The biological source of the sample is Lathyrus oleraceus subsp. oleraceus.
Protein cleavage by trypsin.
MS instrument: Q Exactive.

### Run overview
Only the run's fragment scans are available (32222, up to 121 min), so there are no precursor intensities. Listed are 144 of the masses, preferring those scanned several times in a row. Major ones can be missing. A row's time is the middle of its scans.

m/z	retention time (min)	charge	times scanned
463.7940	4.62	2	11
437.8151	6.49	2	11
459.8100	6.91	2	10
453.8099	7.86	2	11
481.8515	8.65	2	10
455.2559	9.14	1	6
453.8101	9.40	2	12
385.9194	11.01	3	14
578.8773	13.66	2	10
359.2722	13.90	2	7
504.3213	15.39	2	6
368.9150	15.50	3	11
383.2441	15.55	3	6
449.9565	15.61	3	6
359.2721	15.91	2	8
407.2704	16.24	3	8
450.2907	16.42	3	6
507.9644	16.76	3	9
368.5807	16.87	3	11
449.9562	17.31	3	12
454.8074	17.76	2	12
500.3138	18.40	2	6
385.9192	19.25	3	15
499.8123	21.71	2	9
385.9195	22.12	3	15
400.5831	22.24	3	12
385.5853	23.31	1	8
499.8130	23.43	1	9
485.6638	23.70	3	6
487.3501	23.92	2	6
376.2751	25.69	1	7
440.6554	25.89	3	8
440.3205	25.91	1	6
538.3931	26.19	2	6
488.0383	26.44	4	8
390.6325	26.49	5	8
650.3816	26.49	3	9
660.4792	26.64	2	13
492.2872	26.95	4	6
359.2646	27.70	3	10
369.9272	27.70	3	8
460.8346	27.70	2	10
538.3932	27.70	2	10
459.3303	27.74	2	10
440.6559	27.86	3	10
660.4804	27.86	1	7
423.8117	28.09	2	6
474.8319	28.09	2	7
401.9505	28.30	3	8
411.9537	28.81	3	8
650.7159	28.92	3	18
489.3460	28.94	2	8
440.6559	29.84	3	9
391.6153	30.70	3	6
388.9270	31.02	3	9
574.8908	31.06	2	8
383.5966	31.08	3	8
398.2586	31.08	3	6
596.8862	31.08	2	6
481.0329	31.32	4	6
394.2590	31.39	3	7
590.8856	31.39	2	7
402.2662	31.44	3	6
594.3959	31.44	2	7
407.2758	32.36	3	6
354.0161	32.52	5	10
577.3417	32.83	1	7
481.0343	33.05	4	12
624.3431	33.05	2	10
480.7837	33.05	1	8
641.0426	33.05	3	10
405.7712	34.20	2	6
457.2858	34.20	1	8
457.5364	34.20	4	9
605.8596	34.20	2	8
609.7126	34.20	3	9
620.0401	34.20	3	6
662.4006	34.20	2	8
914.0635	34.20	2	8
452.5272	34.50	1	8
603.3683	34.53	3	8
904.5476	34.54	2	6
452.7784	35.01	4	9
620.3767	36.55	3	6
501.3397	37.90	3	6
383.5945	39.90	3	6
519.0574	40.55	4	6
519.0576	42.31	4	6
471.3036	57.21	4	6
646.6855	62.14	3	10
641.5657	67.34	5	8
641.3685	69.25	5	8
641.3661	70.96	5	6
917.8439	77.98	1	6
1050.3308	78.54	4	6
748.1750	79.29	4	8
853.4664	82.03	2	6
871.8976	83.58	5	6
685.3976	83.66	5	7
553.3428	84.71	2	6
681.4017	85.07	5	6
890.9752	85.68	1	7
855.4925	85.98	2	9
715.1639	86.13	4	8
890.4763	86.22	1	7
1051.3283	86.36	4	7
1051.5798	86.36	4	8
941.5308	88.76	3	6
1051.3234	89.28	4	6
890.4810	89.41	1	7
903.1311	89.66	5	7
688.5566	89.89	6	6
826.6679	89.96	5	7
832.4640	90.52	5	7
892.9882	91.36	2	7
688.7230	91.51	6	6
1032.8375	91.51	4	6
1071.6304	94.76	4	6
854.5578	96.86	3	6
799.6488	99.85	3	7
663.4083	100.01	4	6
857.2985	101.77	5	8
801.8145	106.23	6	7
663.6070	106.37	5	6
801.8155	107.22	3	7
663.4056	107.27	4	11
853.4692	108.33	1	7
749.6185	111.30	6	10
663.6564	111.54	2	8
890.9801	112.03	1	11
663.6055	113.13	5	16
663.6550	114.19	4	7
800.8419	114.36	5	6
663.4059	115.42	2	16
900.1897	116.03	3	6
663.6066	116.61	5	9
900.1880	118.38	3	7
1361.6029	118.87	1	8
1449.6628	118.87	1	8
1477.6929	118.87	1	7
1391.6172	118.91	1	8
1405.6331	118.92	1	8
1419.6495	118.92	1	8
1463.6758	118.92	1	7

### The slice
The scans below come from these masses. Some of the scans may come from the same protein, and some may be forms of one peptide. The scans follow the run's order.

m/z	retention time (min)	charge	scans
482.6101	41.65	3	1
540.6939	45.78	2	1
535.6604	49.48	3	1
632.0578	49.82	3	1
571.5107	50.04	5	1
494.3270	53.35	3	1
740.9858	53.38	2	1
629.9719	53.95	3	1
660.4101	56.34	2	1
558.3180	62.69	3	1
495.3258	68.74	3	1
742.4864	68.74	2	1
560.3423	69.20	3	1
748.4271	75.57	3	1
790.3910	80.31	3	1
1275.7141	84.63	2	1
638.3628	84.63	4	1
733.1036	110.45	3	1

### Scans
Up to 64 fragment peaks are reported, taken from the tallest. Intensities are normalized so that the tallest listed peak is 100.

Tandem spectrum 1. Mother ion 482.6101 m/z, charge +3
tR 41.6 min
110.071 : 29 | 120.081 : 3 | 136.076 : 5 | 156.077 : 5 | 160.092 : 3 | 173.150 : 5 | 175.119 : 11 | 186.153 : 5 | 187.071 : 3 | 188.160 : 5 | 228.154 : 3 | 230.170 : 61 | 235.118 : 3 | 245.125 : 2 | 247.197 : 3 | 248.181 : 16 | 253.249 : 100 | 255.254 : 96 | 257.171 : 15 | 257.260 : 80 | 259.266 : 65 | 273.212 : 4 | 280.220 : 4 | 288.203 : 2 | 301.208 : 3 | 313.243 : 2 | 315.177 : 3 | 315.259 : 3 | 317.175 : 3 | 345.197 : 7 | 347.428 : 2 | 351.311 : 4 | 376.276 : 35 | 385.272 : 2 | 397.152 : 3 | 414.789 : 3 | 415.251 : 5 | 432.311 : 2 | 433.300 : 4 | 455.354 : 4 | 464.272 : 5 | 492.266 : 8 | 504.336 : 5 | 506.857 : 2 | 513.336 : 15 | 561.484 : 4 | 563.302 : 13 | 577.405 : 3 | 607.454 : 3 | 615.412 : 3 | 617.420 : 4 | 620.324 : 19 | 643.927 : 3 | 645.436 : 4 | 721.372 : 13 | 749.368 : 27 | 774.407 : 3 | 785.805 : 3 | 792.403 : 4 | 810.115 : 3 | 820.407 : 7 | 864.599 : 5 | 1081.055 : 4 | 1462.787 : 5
Matched peaks: y1 +K[TMT6plex] at 376.276; y2 +H at 513.336; y2 2+ at 257.171; b1 +[TMT6plex]-D at 345.197; b2 +F at 492.266; b3 +A at 563.302; b4 +G at 620.324; b5 +E at 749.368; b6 +A at 820.407; a2 at 464.272; a5 at 721.372; a6 at 792.403; Imm-H at 110.071; Imm-F at 120.081; intact tag at 230.170
Putative peptide: [TMT6plex]-DFAGEALHK[TMT6plex]
Confidence: 99%
Could also be: none found
Source protein: Uncharacterized protein (KIW84_040763, A0A9D5AKI1)

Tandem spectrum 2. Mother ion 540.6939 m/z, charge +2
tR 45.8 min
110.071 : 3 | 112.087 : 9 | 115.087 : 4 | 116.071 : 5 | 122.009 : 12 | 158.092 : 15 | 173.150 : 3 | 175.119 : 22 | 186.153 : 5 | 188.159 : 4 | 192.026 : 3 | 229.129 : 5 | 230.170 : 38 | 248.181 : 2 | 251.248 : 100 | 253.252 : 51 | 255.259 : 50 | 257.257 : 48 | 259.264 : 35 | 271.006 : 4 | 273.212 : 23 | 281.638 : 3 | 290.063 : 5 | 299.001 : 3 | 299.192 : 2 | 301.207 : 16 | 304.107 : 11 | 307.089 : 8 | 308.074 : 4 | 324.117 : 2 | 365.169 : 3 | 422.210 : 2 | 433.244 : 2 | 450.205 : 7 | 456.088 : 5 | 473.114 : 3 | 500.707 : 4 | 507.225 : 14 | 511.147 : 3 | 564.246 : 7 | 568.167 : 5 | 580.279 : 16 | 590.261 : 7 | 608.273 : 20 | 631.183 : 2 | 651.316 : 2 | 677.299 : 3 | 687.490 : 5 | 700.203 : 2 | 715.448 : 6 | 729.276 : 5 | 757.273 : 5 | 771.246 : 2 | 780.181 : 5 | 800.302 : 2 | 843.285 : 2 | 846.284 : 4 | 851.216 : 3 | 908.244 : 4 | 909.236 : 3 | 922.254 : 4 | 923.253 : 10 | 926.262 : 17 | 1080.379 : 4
Matched peaks: y1 +R at 175.119; y2 +C[+45.9877] at 324.117; y3 +C[+45.9877] at 473.114; y5 +GT at 631.183; y6 +C[+45.9877] at 780.181; b1 +[+229.1629]-A at 301.207; b2 +C[+45.9877] at 450.205; b3 +G at 507.225; b4 +T at 608.273; b5 +C[+45.9877] at 757.273; y1-NH3 at 158.092; y2-NH3 at 307.089; y3-NH3 at 456.088; b4-H2O at 590.261; a1 at 273.212; a2 at 422.210; a4 at 580.279; a5 at 729.276; precursor at 1080.379; internal-C[+45.9877]GT-H2O at 290.063; internal-C[+45.9877]GT at 308.074; Imm-R-NH3 at 112.087; intact tag at 230.170
Putative peptide: [+229.1629]-AC[+45.9877]GTC[+45.9877]C[+45.9877]R
Confidence: 90%
Could also be: none found
Source protein: Gibberellin-regulated protein 1 (KIW84_060089, A0A9D5A3D2)

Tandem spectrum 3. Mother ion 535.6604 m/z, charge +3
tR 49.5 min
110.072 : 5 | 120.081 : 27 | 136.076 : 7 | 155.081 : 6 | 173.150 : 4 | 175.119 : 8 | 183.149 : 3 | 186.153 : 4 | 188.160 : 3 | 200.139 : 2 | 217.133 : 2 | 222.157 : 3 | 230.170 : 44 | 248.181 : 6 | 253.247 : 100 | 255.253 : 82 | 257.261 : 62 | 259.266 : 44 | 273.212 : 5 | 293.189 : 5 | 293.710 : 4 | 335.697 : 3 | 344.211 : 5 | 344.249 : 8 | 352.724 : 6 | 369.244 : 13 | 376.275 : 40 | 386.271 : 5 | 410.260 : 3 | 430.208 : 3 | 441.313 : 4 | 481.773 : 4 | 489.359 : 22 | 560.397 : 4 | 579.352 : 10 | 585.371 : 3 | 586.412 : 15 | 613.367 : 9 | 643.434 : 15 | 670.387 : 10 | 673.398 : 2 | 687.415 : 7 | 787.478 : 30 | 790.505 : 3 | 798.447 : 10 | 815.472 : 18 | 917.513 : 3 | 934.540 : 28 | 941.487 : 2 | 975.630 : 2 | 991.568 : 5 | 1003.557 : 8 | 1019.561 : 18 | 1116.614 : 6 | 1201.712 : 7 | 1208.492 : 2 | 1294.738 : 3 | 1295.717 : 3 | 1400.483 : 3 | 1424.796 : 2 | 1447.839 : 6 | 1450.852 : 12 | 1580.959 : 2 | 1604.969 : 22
Matched peaks: y1 +K[TMT6plex] at 376.275; y2 +L at 489.359; y3 +P at 586.412; y3 2+ at 293.710; y4 +G at 643.434; y5 +F at 790.505; b1 +[TMT6plex]-R at 386.271; b4 +PFG at 687.415; b4 2+ at 344.211; b5 +Q at 815.472; b6 2+ +F at 481.773; b7 +G at 1019.561; b8 +P at 1116.614; b3-NH3 at 613.367; b4-NH3 at 670.387; b4-NH3 2+ at 335.697; b5-NH3 at 798.447; a5 at 787.478; a7 at 991.568; precursor at 1604.969; internal-PFGQ at 430.208; Imm-F at 120.081; intact tag at 230.170
Putative peptide: [TMT6plex]-RPFGQFGPLK[TMT6plex]
Confidence: 99%
Could also be: none found
Source protein: Serine/arginine-rich SC35-like splicing factor scl30a (KIW84_053017, A0A9D4WRN2)

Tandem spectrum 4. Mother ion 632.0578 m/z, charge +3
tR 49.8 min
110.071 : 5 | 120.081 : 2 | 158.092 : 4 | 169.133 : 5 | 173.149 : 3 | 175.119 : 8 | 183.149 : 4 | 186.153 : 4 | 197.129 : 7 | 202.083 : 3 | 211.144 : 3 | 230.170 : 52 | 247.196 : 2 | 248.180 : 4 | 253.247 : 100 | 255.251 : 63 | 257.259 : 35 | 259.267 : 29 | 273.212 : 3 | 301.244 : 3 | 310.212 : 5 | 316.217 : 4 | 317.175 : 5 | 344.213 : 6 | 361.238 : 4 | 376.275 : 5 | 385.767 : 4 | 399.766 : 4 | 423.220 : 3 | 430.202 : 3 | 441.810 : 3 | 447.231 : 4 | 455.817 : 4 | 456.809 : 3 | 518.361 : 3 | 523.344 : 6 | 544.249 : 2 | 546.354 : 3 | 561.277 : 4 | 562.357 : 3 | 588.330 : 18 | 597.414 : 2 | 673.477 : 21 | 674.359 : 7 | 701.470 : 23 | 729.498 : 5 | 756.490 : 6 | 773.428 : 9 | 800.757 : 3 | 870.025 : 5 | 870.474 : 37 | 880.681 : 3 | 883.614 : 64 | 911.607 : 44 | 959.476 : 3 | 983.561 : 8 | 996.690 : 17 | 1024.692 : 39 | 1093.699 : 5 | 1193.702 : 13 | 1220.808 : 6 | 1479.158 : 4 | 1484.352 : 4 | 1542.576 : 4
Matched peaks: y1 +R at 175.119; y4 +SQG at 447.231; y5 +N at 561.277; y6 +L at 674.359; y7 +V at 773.428; y8 +P at 870.474; y9 +L at 983.561; y11 +PI at 1193.702; b1 +[TMT6plex]-N at 344.213; b2 +K[TMT6plex] at 701.470; b3 2+ +P at 399.766; b4 +I at 911.607; b5 +L at 1024.692; b7 +PV at 1220.808; y1-NH3 at 158.092; y4-NH3 at 430.202; y5-NH3 at 544.249; a1 at 316.217; a2 at 673.477; a4 at 883.614; a5 at 996.690; internal-LPV at 310.212; intact tag at 230.170
Putative peptide: [TMT6plex]-NK[TMT6plex]PILPVLNSQGR
Confidence: 99%
Could also be: none found
Source protein: Sieve element occlusion (KIW84_063245, A0A9D4W9K0)

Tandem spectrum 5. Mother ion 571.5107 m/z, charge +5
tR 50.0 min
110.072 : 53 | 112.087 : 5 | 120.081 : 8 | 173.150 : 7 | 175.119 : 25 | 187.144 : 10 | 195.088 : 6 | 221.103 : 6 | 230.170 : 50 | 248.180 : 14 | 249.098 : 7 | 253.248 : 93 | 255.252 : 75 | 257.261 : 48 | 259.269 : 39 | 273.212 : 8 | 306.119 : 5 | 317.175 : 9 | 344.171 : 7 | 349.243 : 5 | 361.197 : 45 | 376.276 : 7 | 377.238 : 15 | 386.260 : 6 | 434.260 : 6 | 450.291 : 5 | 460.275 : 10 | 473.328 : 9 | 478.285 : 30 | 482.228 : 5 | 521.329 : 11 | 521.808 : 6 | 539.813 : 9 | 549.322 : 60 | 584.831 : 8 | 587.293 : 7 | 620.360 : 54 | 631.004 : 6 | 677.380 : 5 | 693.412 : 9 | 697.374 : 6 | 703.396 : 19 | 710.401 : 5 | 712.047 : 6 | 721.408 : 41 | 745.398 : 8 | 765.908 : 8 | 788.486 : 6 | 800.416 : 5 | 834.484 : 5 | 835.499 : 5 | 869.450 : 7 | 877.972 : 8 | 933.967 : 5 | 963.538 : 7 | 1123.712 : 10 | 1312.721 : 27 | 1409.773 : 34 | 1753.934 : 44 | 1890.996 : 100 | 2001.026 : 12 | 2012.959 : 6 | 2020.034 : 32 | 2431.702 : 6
Matched peaks: y1 +R at 175.119; y2 +W at 361.197; y4 +PE at 587.293; y9 at 1312.721; y10 +P at 1409.773; y13 +GMR at 1753.934; y14 +H at 1890.996; y14 3+ at 631.004; y15 +E at 2020.034; y17 3+ +TL at 745.398; b1 +[TMT6plex]-F at 377.238; b2 +T at 478.285; b3 +A at 549.322; b4 +A at 620.360; b5 +T at 721.408; b6 +L at 834.484; b7 +E at 963.538; y2-NH3 at 344.171; b2-H2O at 460.275; b5-H2O at 703.396; a1 at 349.243; a2 at 450.291; a3 at 521.329; a5 at 693.412; internal-HG at 195.088; internal-HGMR at 482.228; Imm-H at 110.072; Imm-R-NH3 at 112.087; Imm-F at 120.081; intact tag at 230.170
Putative peptide: [TMT6plex]-FTAATLEHGMRPPSSPK[TMT6plex]PEWR
Confidence: 99%
Could also be: none found
Source protein: Phosphoenolpyruvate carboxylase (P51062)

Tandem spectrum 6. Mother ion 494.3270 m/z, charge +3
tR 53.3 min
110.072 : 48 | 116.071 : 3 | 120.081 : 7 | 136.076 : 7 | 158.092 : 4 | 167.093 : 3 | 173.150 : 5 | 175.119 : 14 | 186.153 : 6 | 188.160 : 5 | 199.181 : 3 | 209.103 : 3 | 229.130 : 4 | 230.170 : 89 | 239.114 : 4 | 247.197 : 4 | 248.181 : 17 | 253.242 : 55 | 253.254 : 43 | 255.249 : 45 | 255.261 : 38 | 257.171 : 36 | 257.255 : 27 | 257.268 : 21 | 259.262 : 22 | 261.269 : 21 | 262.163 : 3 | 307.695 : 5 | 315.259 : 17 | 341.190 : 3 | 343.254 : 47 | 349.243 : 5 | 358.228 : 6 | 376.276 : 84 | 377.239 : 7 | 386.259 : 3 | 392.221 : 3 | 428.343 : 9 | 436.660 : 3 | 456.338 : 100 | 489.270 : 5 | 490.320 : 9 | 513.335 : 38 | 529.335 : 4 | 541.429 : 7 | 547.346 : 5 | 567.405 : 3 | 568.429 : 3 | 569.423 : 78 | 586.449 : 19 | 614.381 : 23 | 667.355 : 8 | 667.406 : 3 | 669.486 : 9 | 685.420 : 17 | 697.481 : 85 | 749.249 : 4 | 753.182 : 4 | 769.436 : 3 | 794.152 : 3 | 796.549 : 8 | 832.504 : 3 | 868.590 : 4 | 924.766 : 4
Matched peaks: y1 +K[TMT6plex] at 376.276; y2 +H at 513.335; y2 2+ at 257.171; y3 +T at 614.381; y3 2+ at 307.695; y4 +A at 685.420; b1 +[TMT6plex]-L at 343.254; b2 +L at 456.338; b3 +L at 569.423; b4 +Q at 697.481; b5 +V at 796.549; y4-H2O at 667.406; a1 at 315.259; a2 at 428.343; a3 at 541.429; a4 at 669.486; internal-TH at 239.114; Imm-H at 110.072; intact tag at 230.170
Putative peptide: [TMT6plex]-LLLQVATHK[TMT6plex]
Confidence: 99%
Could also be: none found
Source protein: Phosphoenolpyruvate carboxylase (P51062)

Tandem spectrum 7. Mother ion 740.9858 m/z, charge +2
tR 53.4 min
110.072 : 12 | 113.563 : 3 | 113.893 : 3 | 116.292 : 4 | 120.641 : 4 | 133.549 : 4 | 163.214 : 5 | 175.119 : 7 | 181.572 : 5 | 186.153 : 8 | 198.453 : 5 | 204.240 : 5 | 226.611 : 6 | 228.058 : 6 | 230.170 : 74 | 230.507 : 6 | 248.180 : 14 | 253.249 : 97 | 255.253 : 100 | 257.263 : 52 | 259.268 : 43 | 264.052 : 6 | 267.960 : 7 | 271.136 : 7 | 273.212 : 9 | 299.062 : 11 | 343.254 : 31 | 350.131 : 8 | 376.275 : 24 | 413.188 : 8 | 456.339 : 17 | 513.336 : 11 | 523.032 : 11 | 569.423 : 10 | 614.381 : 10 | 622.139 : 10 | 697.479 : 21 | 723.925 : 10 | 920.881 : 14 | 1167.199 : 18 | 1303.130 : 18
Same neutral mass as scan 6, at another charge and at about the same time. Recurring here: that scan's b1, b2, b3, b4, y1, y2 and y3.
Matched peaks: y1 +K[TMT6plex] at 376.275; y2 +H at 513.336; y3 +T at 614.381; b1 +[TMT6plex]-L at 343.254; b2 +L at 456.339; b3 +L at 569.423; b4 +Q at 697.479; Imm-H at 110.072; intact tag at 230.170
Putative peptide: [TMT6plex]-LLLQVATHK[TMT6plex]
Confidence: 99%
Could also be: none found
Source protein: Phosphoenolpyruvate carboxylase (P51062)

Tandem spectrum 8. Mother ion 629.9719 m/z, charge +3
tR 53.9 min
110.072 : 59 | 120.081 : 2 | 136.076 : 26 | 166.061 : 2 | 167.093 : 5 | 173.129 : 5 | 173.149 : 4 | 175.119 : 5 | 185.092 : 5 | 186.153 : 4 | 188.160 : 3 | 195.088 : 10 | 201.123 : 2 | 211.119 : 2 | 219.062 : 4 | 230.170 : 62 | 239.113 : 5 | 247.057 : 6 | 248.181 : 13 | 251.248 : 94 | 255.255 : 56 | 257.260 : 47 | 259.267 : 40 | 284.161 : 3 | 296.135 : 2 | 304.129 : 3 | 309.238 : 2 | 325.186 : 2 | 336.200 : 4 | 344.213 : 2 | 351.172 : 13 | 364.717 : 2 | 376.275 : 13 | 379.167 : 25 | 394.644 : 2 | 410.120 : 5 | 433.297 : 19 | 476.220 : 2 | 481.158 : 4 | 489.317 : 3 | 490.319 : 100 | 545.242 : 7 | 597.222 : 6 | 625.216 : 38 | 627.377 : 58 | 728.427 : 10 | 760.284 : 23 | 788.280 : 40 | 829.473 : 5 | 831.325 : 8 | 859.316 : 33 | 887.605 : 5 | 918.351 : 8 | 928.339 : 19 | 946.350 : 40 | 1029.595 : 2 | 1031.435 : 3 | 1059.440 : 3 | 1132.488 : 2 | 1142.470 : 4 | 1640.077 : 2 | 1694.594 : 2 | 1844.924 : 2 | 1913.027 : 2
Matched peaks: y1 +K[+229.1629] at 376.275; y2 +G at 433.297; y3 +G at 490.319; y4 +H at 627.377; y5 +T at 728.427; y5 2+ at 364.717; y6 +T at 829.473; y8 +SL at 1029.595; b1 +[+229.1629]-C[+45.9877] at 379.167; b2 +P at 476.220; b3 +C[+45.9877] at 625.216; b4 +Y at 788.280; b5 +A at 859.316; b6 +S at 946.350; b7 +L at 1059.440; b6-H2O at 928.339; b8-H2O at 1142.470; a1 at 351.172; a3 at 597.222; a4 at 760.284; a5 at 831.325; a6 at 918.351; a7 at 1031.435; internal-HG-CO at 167.093; internal-SL-CO at 173.129; internal-HG at 195.088; internal-SL at 201.123; internal-TH-CO at 211.119; internal-PC[+45.9877]-CO at 219.062; internal-TH at 239.113; internal-PC[+45.9877] at 247.057; internal-THG at 296.135; internal-PC[+45.9877]Y at 410.120; internal-PC[+45.9877]YA at 481.158; Imm-H at 110.072; Imm-Y at 136.076; intact tag at 230.170
Putative peptide: [+229.1629]-C[+45.9877]PC[+45.9877]YASLTTHGGK[+229.1629]
Confidence: 90%
Could also be: none found
Source protein: Gibberellin-regulated protein 1 (KIW84_060089, A0A9D5A3D2)

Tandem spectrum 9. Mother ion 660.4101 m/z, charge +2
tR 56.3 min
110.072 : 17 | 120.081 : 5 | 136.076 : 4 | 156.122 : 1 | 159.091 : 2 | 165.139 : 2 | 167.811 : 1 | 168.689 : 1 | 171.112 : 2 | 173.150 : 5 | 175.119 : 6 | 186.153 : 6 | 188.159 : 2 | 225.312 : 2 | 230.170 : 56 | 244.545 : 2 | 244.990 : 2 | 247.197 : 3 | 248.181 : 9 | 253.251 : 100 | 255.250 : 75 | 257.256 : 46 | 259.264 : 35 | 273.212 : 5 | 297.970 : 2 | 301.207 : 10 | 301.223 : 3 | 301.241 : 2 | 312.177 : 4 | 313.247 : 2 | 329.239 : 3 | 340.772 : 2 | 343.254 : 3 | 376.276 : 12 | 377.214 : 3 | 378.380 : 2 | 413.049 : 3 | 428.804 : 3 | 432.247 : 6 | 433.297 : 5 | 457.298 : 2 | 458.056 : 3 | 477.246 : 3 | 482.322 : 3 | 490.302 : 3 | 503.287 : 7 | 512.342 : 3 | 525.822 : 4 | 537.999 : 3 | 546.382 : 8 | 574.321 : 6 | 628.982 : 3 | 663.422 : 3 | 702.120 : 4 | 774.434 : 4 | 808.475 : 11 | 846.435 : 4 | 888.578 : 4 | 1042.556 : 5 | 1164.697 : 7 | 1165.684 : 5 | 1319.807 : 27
Matched peaks: y1 +K[TMT6plex] at 376.276; y2 +G at 433.297; y3 +L at 546.382; y7 at 888.578; b1 +[TMT6plex]-A at 301.207; b2 +M at 432.247; b3 +A at 503.287; b4 +A at 574.321; b6 +SL at 774.434; a1 at 273.212; precursor at 1319.807; intact tag at 230.170
Putative peptide: [TMT6plex]-AMAASLLGK[TMT6plex]
Confidence: 90%
Could also be: none found
Source protein: DnaJ sub C grv2 (KIW84_041460, A0A9D5APA3)

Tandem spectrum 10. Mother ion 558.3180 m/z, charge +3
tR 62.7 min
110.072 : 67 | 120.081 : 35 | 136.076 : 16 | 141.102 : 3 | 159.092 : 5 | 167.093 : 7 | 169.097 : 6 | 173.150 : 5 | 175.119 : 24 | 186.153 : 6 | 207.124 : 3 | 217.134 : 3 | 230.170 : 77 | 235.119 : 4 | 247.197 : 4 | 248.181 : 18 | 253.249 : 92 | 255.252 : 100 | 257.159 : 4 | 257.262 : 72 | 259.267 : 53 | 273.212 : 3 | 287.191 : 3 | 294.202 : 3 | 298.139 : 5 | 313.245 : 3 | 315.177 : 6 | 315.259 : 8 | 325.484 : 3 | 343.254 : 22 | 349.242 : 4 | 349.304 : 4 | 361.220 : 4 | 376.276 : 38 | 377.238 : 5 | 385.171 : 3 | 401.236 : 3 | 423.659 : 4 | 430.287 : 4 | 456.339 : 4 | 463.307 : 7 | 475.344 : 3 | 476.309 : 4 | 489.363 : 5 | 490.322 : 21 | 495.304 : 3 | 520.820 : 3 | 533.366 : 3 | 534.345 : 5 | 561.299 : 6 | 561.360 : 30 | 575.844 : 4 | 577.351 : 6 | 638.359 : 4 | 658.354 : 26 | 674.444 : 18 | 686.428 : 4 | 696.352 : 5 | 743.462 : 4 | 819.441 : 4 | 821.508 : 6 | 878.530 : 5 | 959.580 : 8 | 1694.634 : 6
Matched peaks: y1 +R at 175.119; y3 +SV at 361.220; y5 +AE at 561.299; y6 +P at 658.354; b1 +[TMT6plex]-L at 343.254; b2 +F at 490.322; b3 +A at 561.360; b4 +L at 674.444; b5 +F at 821.508; b6 +G at 878.530; y2-NH3 at 257.159; a1 at 315.259; a3 at 533.366; internal-PAE at 298.139; internal-PAES at 385.171; Imm-H at 110.072; Imm-F at 120.081; intact tag at 230.170
Putative peptide: [TMT6plex]-LFALFGHPAESVR
Confidence: 99%
Could also be: none found
Source protein: DnaJ sub C grv2 (KIW84_041460, A0A9D5APA3)

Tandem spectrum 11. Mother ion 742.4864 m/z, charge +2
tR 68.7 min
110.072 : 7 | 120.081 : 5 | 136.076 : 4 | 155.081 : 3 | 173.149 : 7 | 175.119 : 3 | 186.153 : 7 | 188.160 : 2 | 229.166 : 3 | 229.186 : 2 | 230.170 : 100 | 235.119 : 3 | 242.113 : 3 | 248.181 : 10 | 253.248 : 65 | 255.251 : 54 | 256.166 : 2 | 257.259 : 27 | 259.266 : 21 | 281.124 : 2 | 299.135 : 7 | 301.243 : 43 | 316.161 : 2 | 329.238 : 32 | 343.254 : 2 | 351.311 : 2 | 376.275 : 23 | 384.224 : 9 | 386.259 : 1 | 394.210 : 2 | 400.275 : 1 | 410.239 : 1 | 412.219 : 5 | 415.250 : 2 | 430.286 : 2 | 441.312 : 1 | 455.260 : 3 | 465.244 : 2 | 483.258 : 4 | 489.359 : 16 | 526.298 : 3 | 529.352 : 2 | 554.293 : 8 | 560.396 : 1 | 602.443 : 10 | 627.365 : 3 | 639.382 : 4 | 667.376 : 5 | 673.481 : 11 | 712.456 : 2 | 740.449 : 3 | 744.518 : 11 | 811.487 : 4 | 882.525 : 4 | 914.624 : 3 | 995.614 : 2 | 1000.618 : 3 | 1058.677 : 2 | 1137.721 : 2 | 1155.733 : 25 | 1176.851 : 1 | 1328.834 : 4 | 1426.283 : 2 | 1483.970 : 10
Matched peaks: y1 +K[TMT6plex] at 376.275; y2 +L at 489.359; y3 +L at 602.443; y4 +A at 673.481; y5 +A at 744.518; y7 +GI at 914.624; y9 +GS at 1058.677; y10 +P at 1155.733; b1 +[TMT6plex]-V at 329.238; b5 at 627.365; b6 +I at 740.449; b7 +A at 811.487; b8 +A at 882.525; b9 +L at 995.614; y10-H2O at 1137.721; a1 at 301.243; a6 at 712.456; internal-PGS at 242.113; internal-IAA at 256.166; internal-PGSG at 299.135; internal-PGSGI at 412.219; internal-PGSGIA at 483.258; intact tag at 230.170
Putative peptide: [TMT6plex]-VPGSGIAALLK[TMT6plex]
Confidence: 99%
Could also be: none found
Source protein: Prohibitin (KIW84_073807, A0A9D4VPM9)

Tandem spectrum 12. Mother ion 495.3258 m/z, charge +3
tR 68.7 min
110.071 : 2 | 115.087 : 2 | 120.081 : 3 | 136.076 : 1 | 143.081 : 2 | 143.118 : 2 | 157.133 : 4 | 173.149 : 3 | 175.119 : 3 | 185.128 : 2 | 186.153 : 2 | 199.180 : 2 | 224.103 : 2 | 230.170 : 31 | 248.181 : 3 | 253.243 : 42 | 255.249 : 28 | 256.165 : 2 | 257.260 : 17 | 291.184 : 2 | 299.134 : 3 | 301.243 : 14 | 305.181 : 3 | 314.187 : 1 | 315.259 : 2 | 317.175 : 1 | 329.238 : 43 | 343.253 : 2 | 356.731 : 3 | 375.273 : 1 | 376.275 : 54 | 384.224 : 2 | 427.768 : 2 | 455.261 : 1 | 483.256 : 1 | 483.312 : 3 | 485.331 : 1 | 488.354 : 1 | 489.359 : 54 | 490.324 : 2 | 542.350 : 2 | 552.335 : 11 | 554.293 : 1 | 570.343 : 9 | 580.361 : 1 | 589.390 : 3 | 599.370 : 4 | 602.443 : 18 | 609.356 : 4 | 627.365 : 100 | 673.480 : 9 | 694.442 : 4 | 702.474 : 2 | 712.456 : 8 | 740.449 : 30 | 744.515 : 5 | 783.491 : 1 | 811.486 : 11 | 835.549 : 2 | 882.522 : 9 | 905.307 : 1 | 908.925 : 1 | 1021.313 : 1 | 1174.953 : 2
Same neutral mass as scan 11, at another charge and at about the same time. The peaks in common include scan 11's b6, b7, b8, y1, y2, y3, y4 and y5.
Matched peaks: y1 +K[TMT6plex] at 376.275; y2 +L at 489.359; y3 +L at 602.443; y4 +A at 673.480; y5 +A at 744.515; b1 +[TMT6plex]-V at 329.238; b3 +PG at 483.312; b4 +S at 570.343; b5 +G at 627.365; b6 +I at 740.449; b7 +A at 811.486; b8 +A at 882.522; b4-H2O at 552.335; b5-H2O at 609.356; a1 at 301.243; a4 at 542.350; a5 at 599.370; a6 at 712.456; a7 at 783.491; internal-AA-CO at 115.087; internal-AA at 143.081; internal-IA-CO at 157.133; internal-IA at 185.128; internal-IAA at 256.165; internal-PGSG at 299.134; internal-PGSGIA at 483.256; intact tag at 230.170
Putative peptide: [TMT6plex]-VPGSGIAALLK[TMT6plex]
Confidence: 99%
Could also be: none found
Source protein: Prohibitin (KIW84_073807, A0A9D4VPM9)

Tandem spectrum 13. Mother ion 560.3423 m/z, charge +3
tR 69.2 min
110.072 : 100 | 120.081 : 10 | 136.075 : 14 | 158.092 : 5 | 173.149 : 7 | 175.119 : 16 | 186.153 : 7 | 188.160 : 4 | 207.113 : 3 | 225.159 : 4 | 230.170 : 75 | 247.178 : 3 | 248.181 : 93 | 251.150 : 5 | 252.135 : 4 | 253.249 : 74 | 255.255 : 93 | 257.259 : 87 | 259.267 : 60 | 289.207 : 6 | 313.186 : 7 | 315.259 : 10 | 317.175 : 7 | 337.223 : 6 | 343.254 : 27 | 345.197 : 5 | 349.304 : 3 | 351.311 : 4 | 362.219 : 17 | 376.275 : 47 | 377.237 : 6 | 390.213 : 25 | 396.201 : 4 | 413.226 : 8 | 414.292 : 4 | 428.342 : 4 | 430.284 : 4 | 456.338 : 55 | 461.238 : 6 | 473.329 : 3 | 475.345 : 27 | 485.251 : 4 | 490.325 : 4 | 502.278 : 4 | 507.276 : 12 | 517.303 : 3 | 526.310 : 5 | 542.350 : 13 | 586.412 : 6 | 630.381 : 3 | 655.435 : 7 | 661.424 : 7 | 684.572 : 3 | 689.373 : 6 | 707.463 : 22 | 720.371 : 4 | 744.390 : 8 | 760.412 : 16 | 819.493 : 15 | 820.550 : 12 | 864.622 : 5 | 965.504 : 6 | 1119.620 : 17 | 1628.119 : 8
Matched peaks: y1 +R at 175.119; y3 +HT at 413.226; y4 +L at 526.310; y5 +Y at 689.373; y6 +A at 760.412; b1 +[TMT6plex]-I at 343.254; b2 +L at 456.338; b5 +PPG at 707.463; b6 +L at 820.550; y1-NH3 at 158.092; y3-NH3 at 396.201; a1 at 315.259; a2 at 428.342; internal-PPG at 252.135; internal-AYLH at 485.251; Imm-H at 110.072; Imm-Y at 136.075; intact tag at 230.170
Putative peptide: [TMT6plex]-ILPPGLVAYLHTR
Confidence: 90%
Could also be: none found
Source protein: DnaJ sub C grv2 (KIW84_041460, A0A9D5APA3)

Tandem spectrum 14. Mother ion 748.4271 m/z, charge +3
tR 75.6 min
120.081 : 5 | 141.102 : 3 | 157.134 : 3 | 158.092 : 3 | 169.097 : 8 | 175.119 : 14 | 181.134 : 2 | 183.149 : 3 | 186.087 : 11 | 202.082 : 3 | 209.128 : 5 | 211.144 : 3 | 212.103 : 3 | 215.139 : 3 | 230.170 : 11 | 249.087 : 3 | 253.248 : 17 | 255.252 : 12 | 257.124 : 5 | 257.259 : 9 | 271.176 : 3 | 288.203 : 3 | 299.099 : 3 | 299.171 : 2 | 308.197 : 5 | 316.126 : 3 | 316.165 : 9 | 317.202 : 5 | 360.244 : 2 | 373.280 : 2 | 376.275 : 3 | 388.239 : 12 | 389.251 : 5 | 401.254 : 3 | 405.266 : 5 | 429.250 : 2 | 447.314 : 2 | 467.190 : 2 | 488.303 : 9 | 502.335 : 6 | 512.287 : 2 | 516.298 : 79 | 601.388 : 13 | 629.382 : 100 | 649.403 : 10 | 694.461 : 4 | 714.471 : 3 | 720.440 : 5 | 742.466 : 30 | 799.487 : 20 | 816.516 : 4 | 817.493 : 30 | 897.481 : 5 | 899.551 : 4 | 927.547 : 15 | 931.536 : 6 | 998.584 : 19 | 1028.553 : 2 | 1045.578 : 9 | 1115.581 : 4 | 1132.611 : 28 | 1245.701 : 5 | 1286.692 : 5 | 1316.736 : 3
Matched peaks: y1 +R at 175.119; y2 +L at 288.203; y3 +T at 389.251; y4 +I at 502.335; y5 +F at 649.403; y6 +A at 720.440; y7 +P at 817.493; y8 +N at 931.536; y9 +N at 1045.578; y10 +S at 1132.611; y11 +I at 1245.701; y12 +A at 1316.736; b1 +[TMT6plex]-S at 317.202; b2 +A at 388.239; b3 +Q at 516.298; b4 +L at 629.382; b5 +I at 742.466; b6 +G at 799.487; b7 +Q at 927.547; b8 +A at 998.584; y1-NH3 at 158.092; y2-NH3 at 271.176; y9-NH3 at 1028.553; y10-NH3 at 1115.581; a2 at 360.244; a3 at 488.303; a4 at 601.388; a5 at 714.471; a7 at 899.551; internal-PA-CO at 141.102; internal-PA at 169.097; internal-GQ at 186.087; internal-SN at 202.082; internal-NP at 212.103; internal-IT at 215.139; internal-GQA at 257.124; internal-IGQ at 299.171; internal-SNN at 316.126; internal-PAF at 316.165; internal-PAFI at 429.250; Imm-F at 120.081; intact tag at 230.170
Putative peptide: [TMT6plex]-SAQLIGQAISNNPAFITLR
Confidence: 99%
Could also be: none found
Source protein: Prohibitin (KIW84_073807, A0A9D4VPM9)

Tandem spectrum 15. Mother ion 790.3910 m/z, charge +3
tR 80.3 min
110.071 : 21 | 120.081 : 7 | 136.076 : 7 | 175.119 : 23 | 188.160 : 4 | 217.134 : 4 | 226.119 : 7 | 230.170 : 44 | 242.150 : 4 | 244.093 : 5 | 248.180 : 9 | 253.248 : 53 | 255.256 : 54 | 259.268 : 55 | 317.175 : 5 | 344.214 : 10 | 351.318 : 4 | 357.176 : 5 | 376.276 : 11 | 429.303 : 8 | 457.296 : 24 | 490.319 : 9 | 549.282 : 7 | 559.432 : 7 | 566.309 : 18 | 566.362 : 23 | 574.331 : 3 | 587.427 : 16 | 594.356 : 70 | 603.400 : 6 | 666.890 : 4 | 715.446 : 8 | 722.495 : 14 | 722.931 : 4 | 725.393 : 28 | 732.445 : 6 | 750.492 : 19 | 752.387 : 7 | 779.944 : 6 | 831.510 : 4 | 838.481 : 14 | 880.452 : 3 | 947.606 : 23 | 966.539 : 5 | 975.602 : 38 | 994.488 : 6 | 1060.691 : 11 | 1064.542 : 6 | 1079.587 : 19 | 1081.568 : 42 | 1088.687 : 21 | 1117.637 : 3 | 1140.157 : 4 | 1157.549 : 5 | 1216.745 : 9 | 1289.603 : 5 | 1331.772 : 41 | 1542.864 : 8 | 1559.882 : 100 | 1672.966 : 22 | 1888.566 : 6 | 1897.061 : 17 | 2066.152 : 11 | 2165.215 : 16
Matched peaks: y1 +R at 175.119; y4 +PFF at 566.309; y5 +W at 752.387; y6 +Q at 880.452; y7 +N at 994.488; y8 +Y at 1157.549; b1 +[TMT6plex]-N at 344.214; b2 +L at 457.296; b3 +H at 594.356; b4 +M at 725.393; b5 +L at 838.481; b6 +Q at 966.539; b7 +D at 1081.568; y4-NH3 at 549.282; b7-NH3 at 1064.542; a2 at 429.303; a3 at 566.362; internal-LQD at 357.176; Imm-H at 110.071; Imm-F at 120.081; Imm-Y at 136.076; intact tag at 230.170
Putative peptide: [TMT6plex]-NLHMLQDMYNQWPFFR
Confidence: 99%
Could also be: none found
Source protein: Phosphoenolpyruvate carboxylase (P51062)

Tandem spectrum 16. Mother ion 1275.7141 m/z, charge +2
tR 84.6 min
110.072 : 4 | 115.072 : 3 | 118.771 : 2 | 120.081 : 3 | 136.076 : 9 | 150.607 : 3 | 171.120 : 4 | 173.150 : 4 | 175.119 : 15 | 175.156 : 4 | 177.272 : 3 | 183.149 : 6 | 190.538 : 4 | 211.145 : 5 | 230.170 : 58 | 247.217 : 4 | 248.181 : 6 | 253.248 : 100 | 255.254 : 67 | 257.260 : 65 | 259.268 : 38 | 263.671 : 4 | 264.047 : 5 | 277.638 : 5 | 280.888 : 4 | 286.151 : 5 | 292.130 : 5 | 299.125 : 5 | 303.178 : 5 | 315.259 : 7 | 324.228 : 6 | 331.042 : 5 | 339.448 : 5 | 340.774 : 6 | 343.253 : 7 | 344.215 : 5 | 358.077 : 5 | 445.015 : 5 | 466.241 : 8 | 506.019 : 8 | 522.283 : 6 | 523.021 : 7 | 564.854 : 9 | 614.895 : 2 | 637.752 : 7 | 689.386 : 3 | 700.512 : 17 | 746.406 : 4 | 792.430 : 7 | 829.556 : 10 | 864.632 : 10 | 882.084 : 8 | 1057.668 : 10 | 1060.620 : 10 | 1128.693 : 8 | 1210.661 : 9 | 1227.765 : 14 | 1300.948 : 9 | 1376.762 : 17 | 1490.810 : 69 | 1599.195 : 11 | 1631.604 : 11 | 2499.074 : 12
Matched peaks: y1 +R at 175.119; y2 +Q at 303.178; y3 +Y at 466.241; y9 at 1060.620; b1 +[+229.1629]-L at 343.253; b2 +K[+229.1629] at 700.512; b3 +E at 829.556; b5 +VE at 1057.668; b6 +A at 1128.693; b7 +V at 1227.765; b8 +C[+45.9877] at 1376.762; b9 +N at 1490.810; y2-NH3 at 286.151; a1 at 315.259; internal-PII at 324.228; Imm-Y at 136.076; intact tag at 230.170
Putative peptide: [+229.1629]-LK[+229.1629]EVEAVC[+45.9877]NPIITAVYQR
Confidence: 90%
Could also be: none found
Source protein: Luminal-binding protein 4 (KIW84_070677, A0A9D4ZUW7)

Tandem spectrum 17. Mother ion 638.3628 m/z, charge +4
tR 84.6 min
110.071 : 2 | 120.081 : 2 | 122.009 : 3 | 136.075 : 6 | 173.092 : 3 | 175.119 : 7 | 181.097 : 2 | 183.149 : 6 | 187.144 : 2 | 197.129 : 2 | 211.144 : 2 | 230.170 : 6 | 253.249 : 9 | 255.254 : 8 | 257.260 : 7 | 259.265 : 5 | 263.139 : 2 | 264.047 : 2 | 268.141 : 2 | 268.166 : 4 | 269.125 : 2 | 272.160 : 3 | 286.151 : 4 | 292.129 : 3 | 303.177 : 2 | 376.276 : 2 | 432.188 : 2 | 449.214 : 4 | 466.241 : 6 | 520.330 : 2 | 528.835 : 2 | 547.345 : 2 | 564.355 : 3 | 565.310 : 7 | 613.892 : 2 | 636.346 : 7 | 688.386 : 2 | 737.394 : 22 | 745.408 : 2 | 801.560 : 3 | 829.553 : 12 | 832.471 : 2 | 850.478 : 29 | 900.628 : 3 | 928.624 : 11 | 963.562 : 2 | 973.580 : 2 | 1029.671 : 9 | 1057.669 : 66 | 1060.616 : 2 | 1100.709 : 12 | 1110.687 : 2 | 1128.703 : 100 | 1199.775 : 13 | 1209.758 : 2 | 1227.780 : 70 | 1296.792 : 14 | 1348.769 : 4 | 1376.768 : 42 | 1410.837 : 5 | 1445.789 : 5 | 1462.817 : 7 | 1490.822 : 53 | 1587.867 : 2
The same neutral mass as scan 16, in a different charge state and at about the same time. Shared peaks include scan 16's b6, b7, b8, b9, y1, y2, y3 and y9.
Matched peaks: y1 +R at 175.119; y2 +Q at 303.177; y3 +Y at 466.241; y4 +V at 565.310; y5 +A at 636.346; y6 +T at 737.394; y7 +I at 850.478; y8 +I at 963.562; y9 +P at 1060.616; b3 +[+229.1629]-LK[+229.1629]E at 829.553; b4 +V at 928.624; b5 +E at 1057.669; b6 +A at 1128.703; b7 +V at 1227.780; b8 +C[+45.9877] at 1376.768; b9 +N at 1490.822; b10 +P at 1587.867; y2-NH3 at 286.151; y3-NH3 at 449.214; y7-H2O at 832.471; b5-H2O 2+ at 520.330; b6-H2O at 1110.687; b7-H2O at 1209.758; a3 at 801.560; a4 at 900.628; a5 at 1029.671; a6 at 1100.709; a7 at 1199.775; a8 at 1348.769; a9 at 1462.817; internal-TA at 173.092; internal-PI-CO at 183.149; internal-PI at 211.144; internal-VY at 263.139; internal-C[+45.9877]N at 264.047; internal-TAV at 272.160; internal-YQ at 292.129; Imm-Y at 136.075; intact tag at 230.170
Putative peptide: [+229.1629]-LK[+229.1629]EVEAVC[+45.9877]NPIITAVYQR
Confidence: 90%
Could also be: none found
Source protein: Luminal-binding protein 4 (KIW84_070677, A0A9D4ZUW7)

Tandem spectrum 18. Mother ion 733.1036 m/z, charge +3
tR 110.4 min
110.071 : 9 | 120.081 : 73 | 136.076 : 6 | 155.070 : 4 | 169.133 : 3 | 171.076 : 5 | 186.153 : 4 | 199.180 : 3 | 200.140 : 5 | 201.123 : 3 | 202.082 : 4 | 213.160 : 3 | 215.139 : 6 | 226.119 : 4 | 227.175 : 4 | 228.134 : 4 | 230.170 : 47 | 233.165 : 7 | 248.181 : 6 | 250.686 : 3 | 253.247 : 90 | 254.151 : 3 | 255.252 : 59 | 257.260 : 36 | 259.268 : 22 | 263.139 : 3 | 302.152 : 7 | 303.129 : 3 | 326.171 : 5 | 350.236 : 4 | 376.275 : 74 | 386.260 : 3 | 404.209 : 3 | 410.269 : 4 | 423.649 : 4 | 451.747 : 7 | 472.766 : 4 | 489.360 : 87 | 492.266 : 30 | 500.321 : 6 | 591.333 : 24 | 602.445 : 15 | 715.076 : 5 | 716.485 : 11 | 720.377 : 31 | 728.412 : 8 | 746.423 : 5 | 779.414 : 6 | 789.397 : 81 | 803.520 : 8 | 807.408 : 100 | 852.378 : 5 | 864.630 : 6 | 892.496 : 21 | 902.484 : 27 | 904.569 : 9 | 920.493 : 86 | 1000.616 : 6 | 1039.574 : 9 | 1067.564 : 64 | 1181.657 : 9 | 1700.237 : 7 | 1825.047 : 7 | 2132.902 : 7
Matched peaks: y1 +K[TMT6plex] at 376.275; y2 +L at 489.360; y3 +I at 602.445; y4 +N at 716.485; y5 +S at 803.520; y6 +T at 904.569; b2 +[TMT6plex]-FD at 492.266; b3 +V at 591.333; b4 +E at 720.377; b5 +S at 807.408; b6 +L at 920.493; b7 +F at 1067.564; y4-NH3 2+ at 350.236; y7-NH3 at 1000.616; y7-H2O 2+ at 500.321; b5-H2O at 789.397; b6-H2O at 902.484; a5 at 779.414; a6 at 892.496; internal-IL-CO at 199.180; internal-NI-CO at 200.140; internal-SL at 201.123; internal-SN at 202.082; internal-LT at 215.139; internal-IL at 227.175; internal-NI at 228.134; internal-TSN at 303.129; Imm-F at 120.081; intact tag at 230.170
Putative peptide: [TMT6plex]-FDVESLFILTSNILK[TMT6plex]
Confidence: 99%
Could also be: none found
Source protein: Sieve element occlusion (KIW84_063245, A0A9D4W9K0)

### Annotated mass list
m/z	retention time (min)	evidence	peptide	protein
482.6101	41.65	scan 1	[TMT6plex]-DFAGEALHK[TMT6plex]	Uncharacterized protein (A0A9D5AKI1)
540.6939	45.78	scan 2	[+229.1629]-AC[+45.9877]GTC[+45.9877]C[+45.9877]R	Gibberellin-regulated protein 1 (A0A9D5A3D2)
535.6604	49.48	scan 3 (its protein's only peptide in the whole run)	[TMT6plex]-RPFGQFGPLK[TMT6plex]	Serine/arginine-rich SC35-like splicing factor scl30a (A0A9D4WRN2) (rests on one peptide)
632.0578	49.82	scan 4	[TMT6plex]-NK[TMT6plex]PILPVLNSQGR	Sieve element occlusion (A0A9D4W9K0)
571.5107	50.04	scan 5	[TMT6plex]-FTAATLEHGMRPPSSPK[TMT6plex]PEWR	Phosphoenolpyruvate carboxylase (P51062)
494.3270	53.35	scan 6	[TMT6plex]-LLLQVATHK[TMT6plex]	Phosphoenolpyruvate carboxylase (P51062)
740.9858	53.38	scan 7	[TMT6plex]-LLLQVATHK[TMT6plex]	Phosphoenolpyruvate carboxylase (P51062)
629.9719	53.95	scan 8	[+229.1629]-C[+45.9877]PC[+45.9877]YASLTTHGGK[+229.1629]	Gibberellin-regulated protein 1 (A0A9D5A3D2)
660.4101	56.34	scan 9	[TMT6plex]-AMAASLLGK[TMT6plex]	DnaJ sub C grv2 (A0A9D5APA3)
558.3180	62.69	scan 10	[TMT6plex]-LFALFGHPAESVR	DnaJ sub C grv2 (A0A9D5APA3)
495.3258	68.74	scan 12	[TMT6plex]-VPGSGIAALLK[TMT6plex]	Prohibitin (A0A9D4VPM9)
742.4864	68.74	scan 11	[TMT6plex]-VPGSGIAALLK[TMT6plex]	Prohibitin (A0A9D4VPM9)
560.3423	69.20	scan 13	[TMT6plex]-ILPPGLVAYLHTR	DnaJ sub C grv2 (A0A9D5APA3)
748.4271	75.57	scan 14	[TMT6plex]-SAQLIGQAISNNPAFITLR	Prohibitin (A0A9D4VPM9)
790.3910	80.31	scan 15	[TMT6plex]-NLHMLQDMYNQWPFFR	Phosphoenolpyruvate carboxylase (P51062)
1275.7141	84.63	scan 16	[+229.1629]-LK[+229.1629]EVEAVC[+45.9877]NPIITAVYQR	Luminal-binding protein 4 (A0A9D4ZUW7)
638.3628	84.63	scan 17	[+229.1629]-LK[+229.1629]EVEAVC[+45.9877]NPIITAVYQR	Luminal-binding protein 4 (A0A9D4ZUW7)
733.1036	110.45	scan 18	[TMT6plex]-FDVESLFILTSNILK[TMT6plex]	Sieve element occlusion (A0A9D4W9K0)

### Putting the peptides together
- Scans 2 and 8: 2 peptides of Gibberellin-regulated protein 1 (KIW84_060089, A0A9D5A3D2). These scans cover residues 62-68 and 84-96 of its 100 residues.
- Scans 4 and 18: 2 peptides of Sieve element occlusion (KIW84_063245, A0A9D4W9K0). These scans cover residues 65-79 and 443-455 of its 715 residues.
- Scans 5, 6, 7 and 15: 3 peptides of Phosphoenolpyruvate carboxylase (P51062). These scans cover residues 689-709, 803-818 and 865-873 of its 967 residues.
- Scans 9, 10 and 13: 3 peptides of DnaJ sub C grv2 (KIW84_041460, A0A9D5APA3). These scans cover residues 734-746, 817-829 and 2235-2243 of its 2668 residues.
- Scans 11, 12 and 14: 2 peptides of Prohibitin (KIW84_073807, A0A9D4VPM9). These scans cover residues 11-21 and 230-248 of its 289 residues.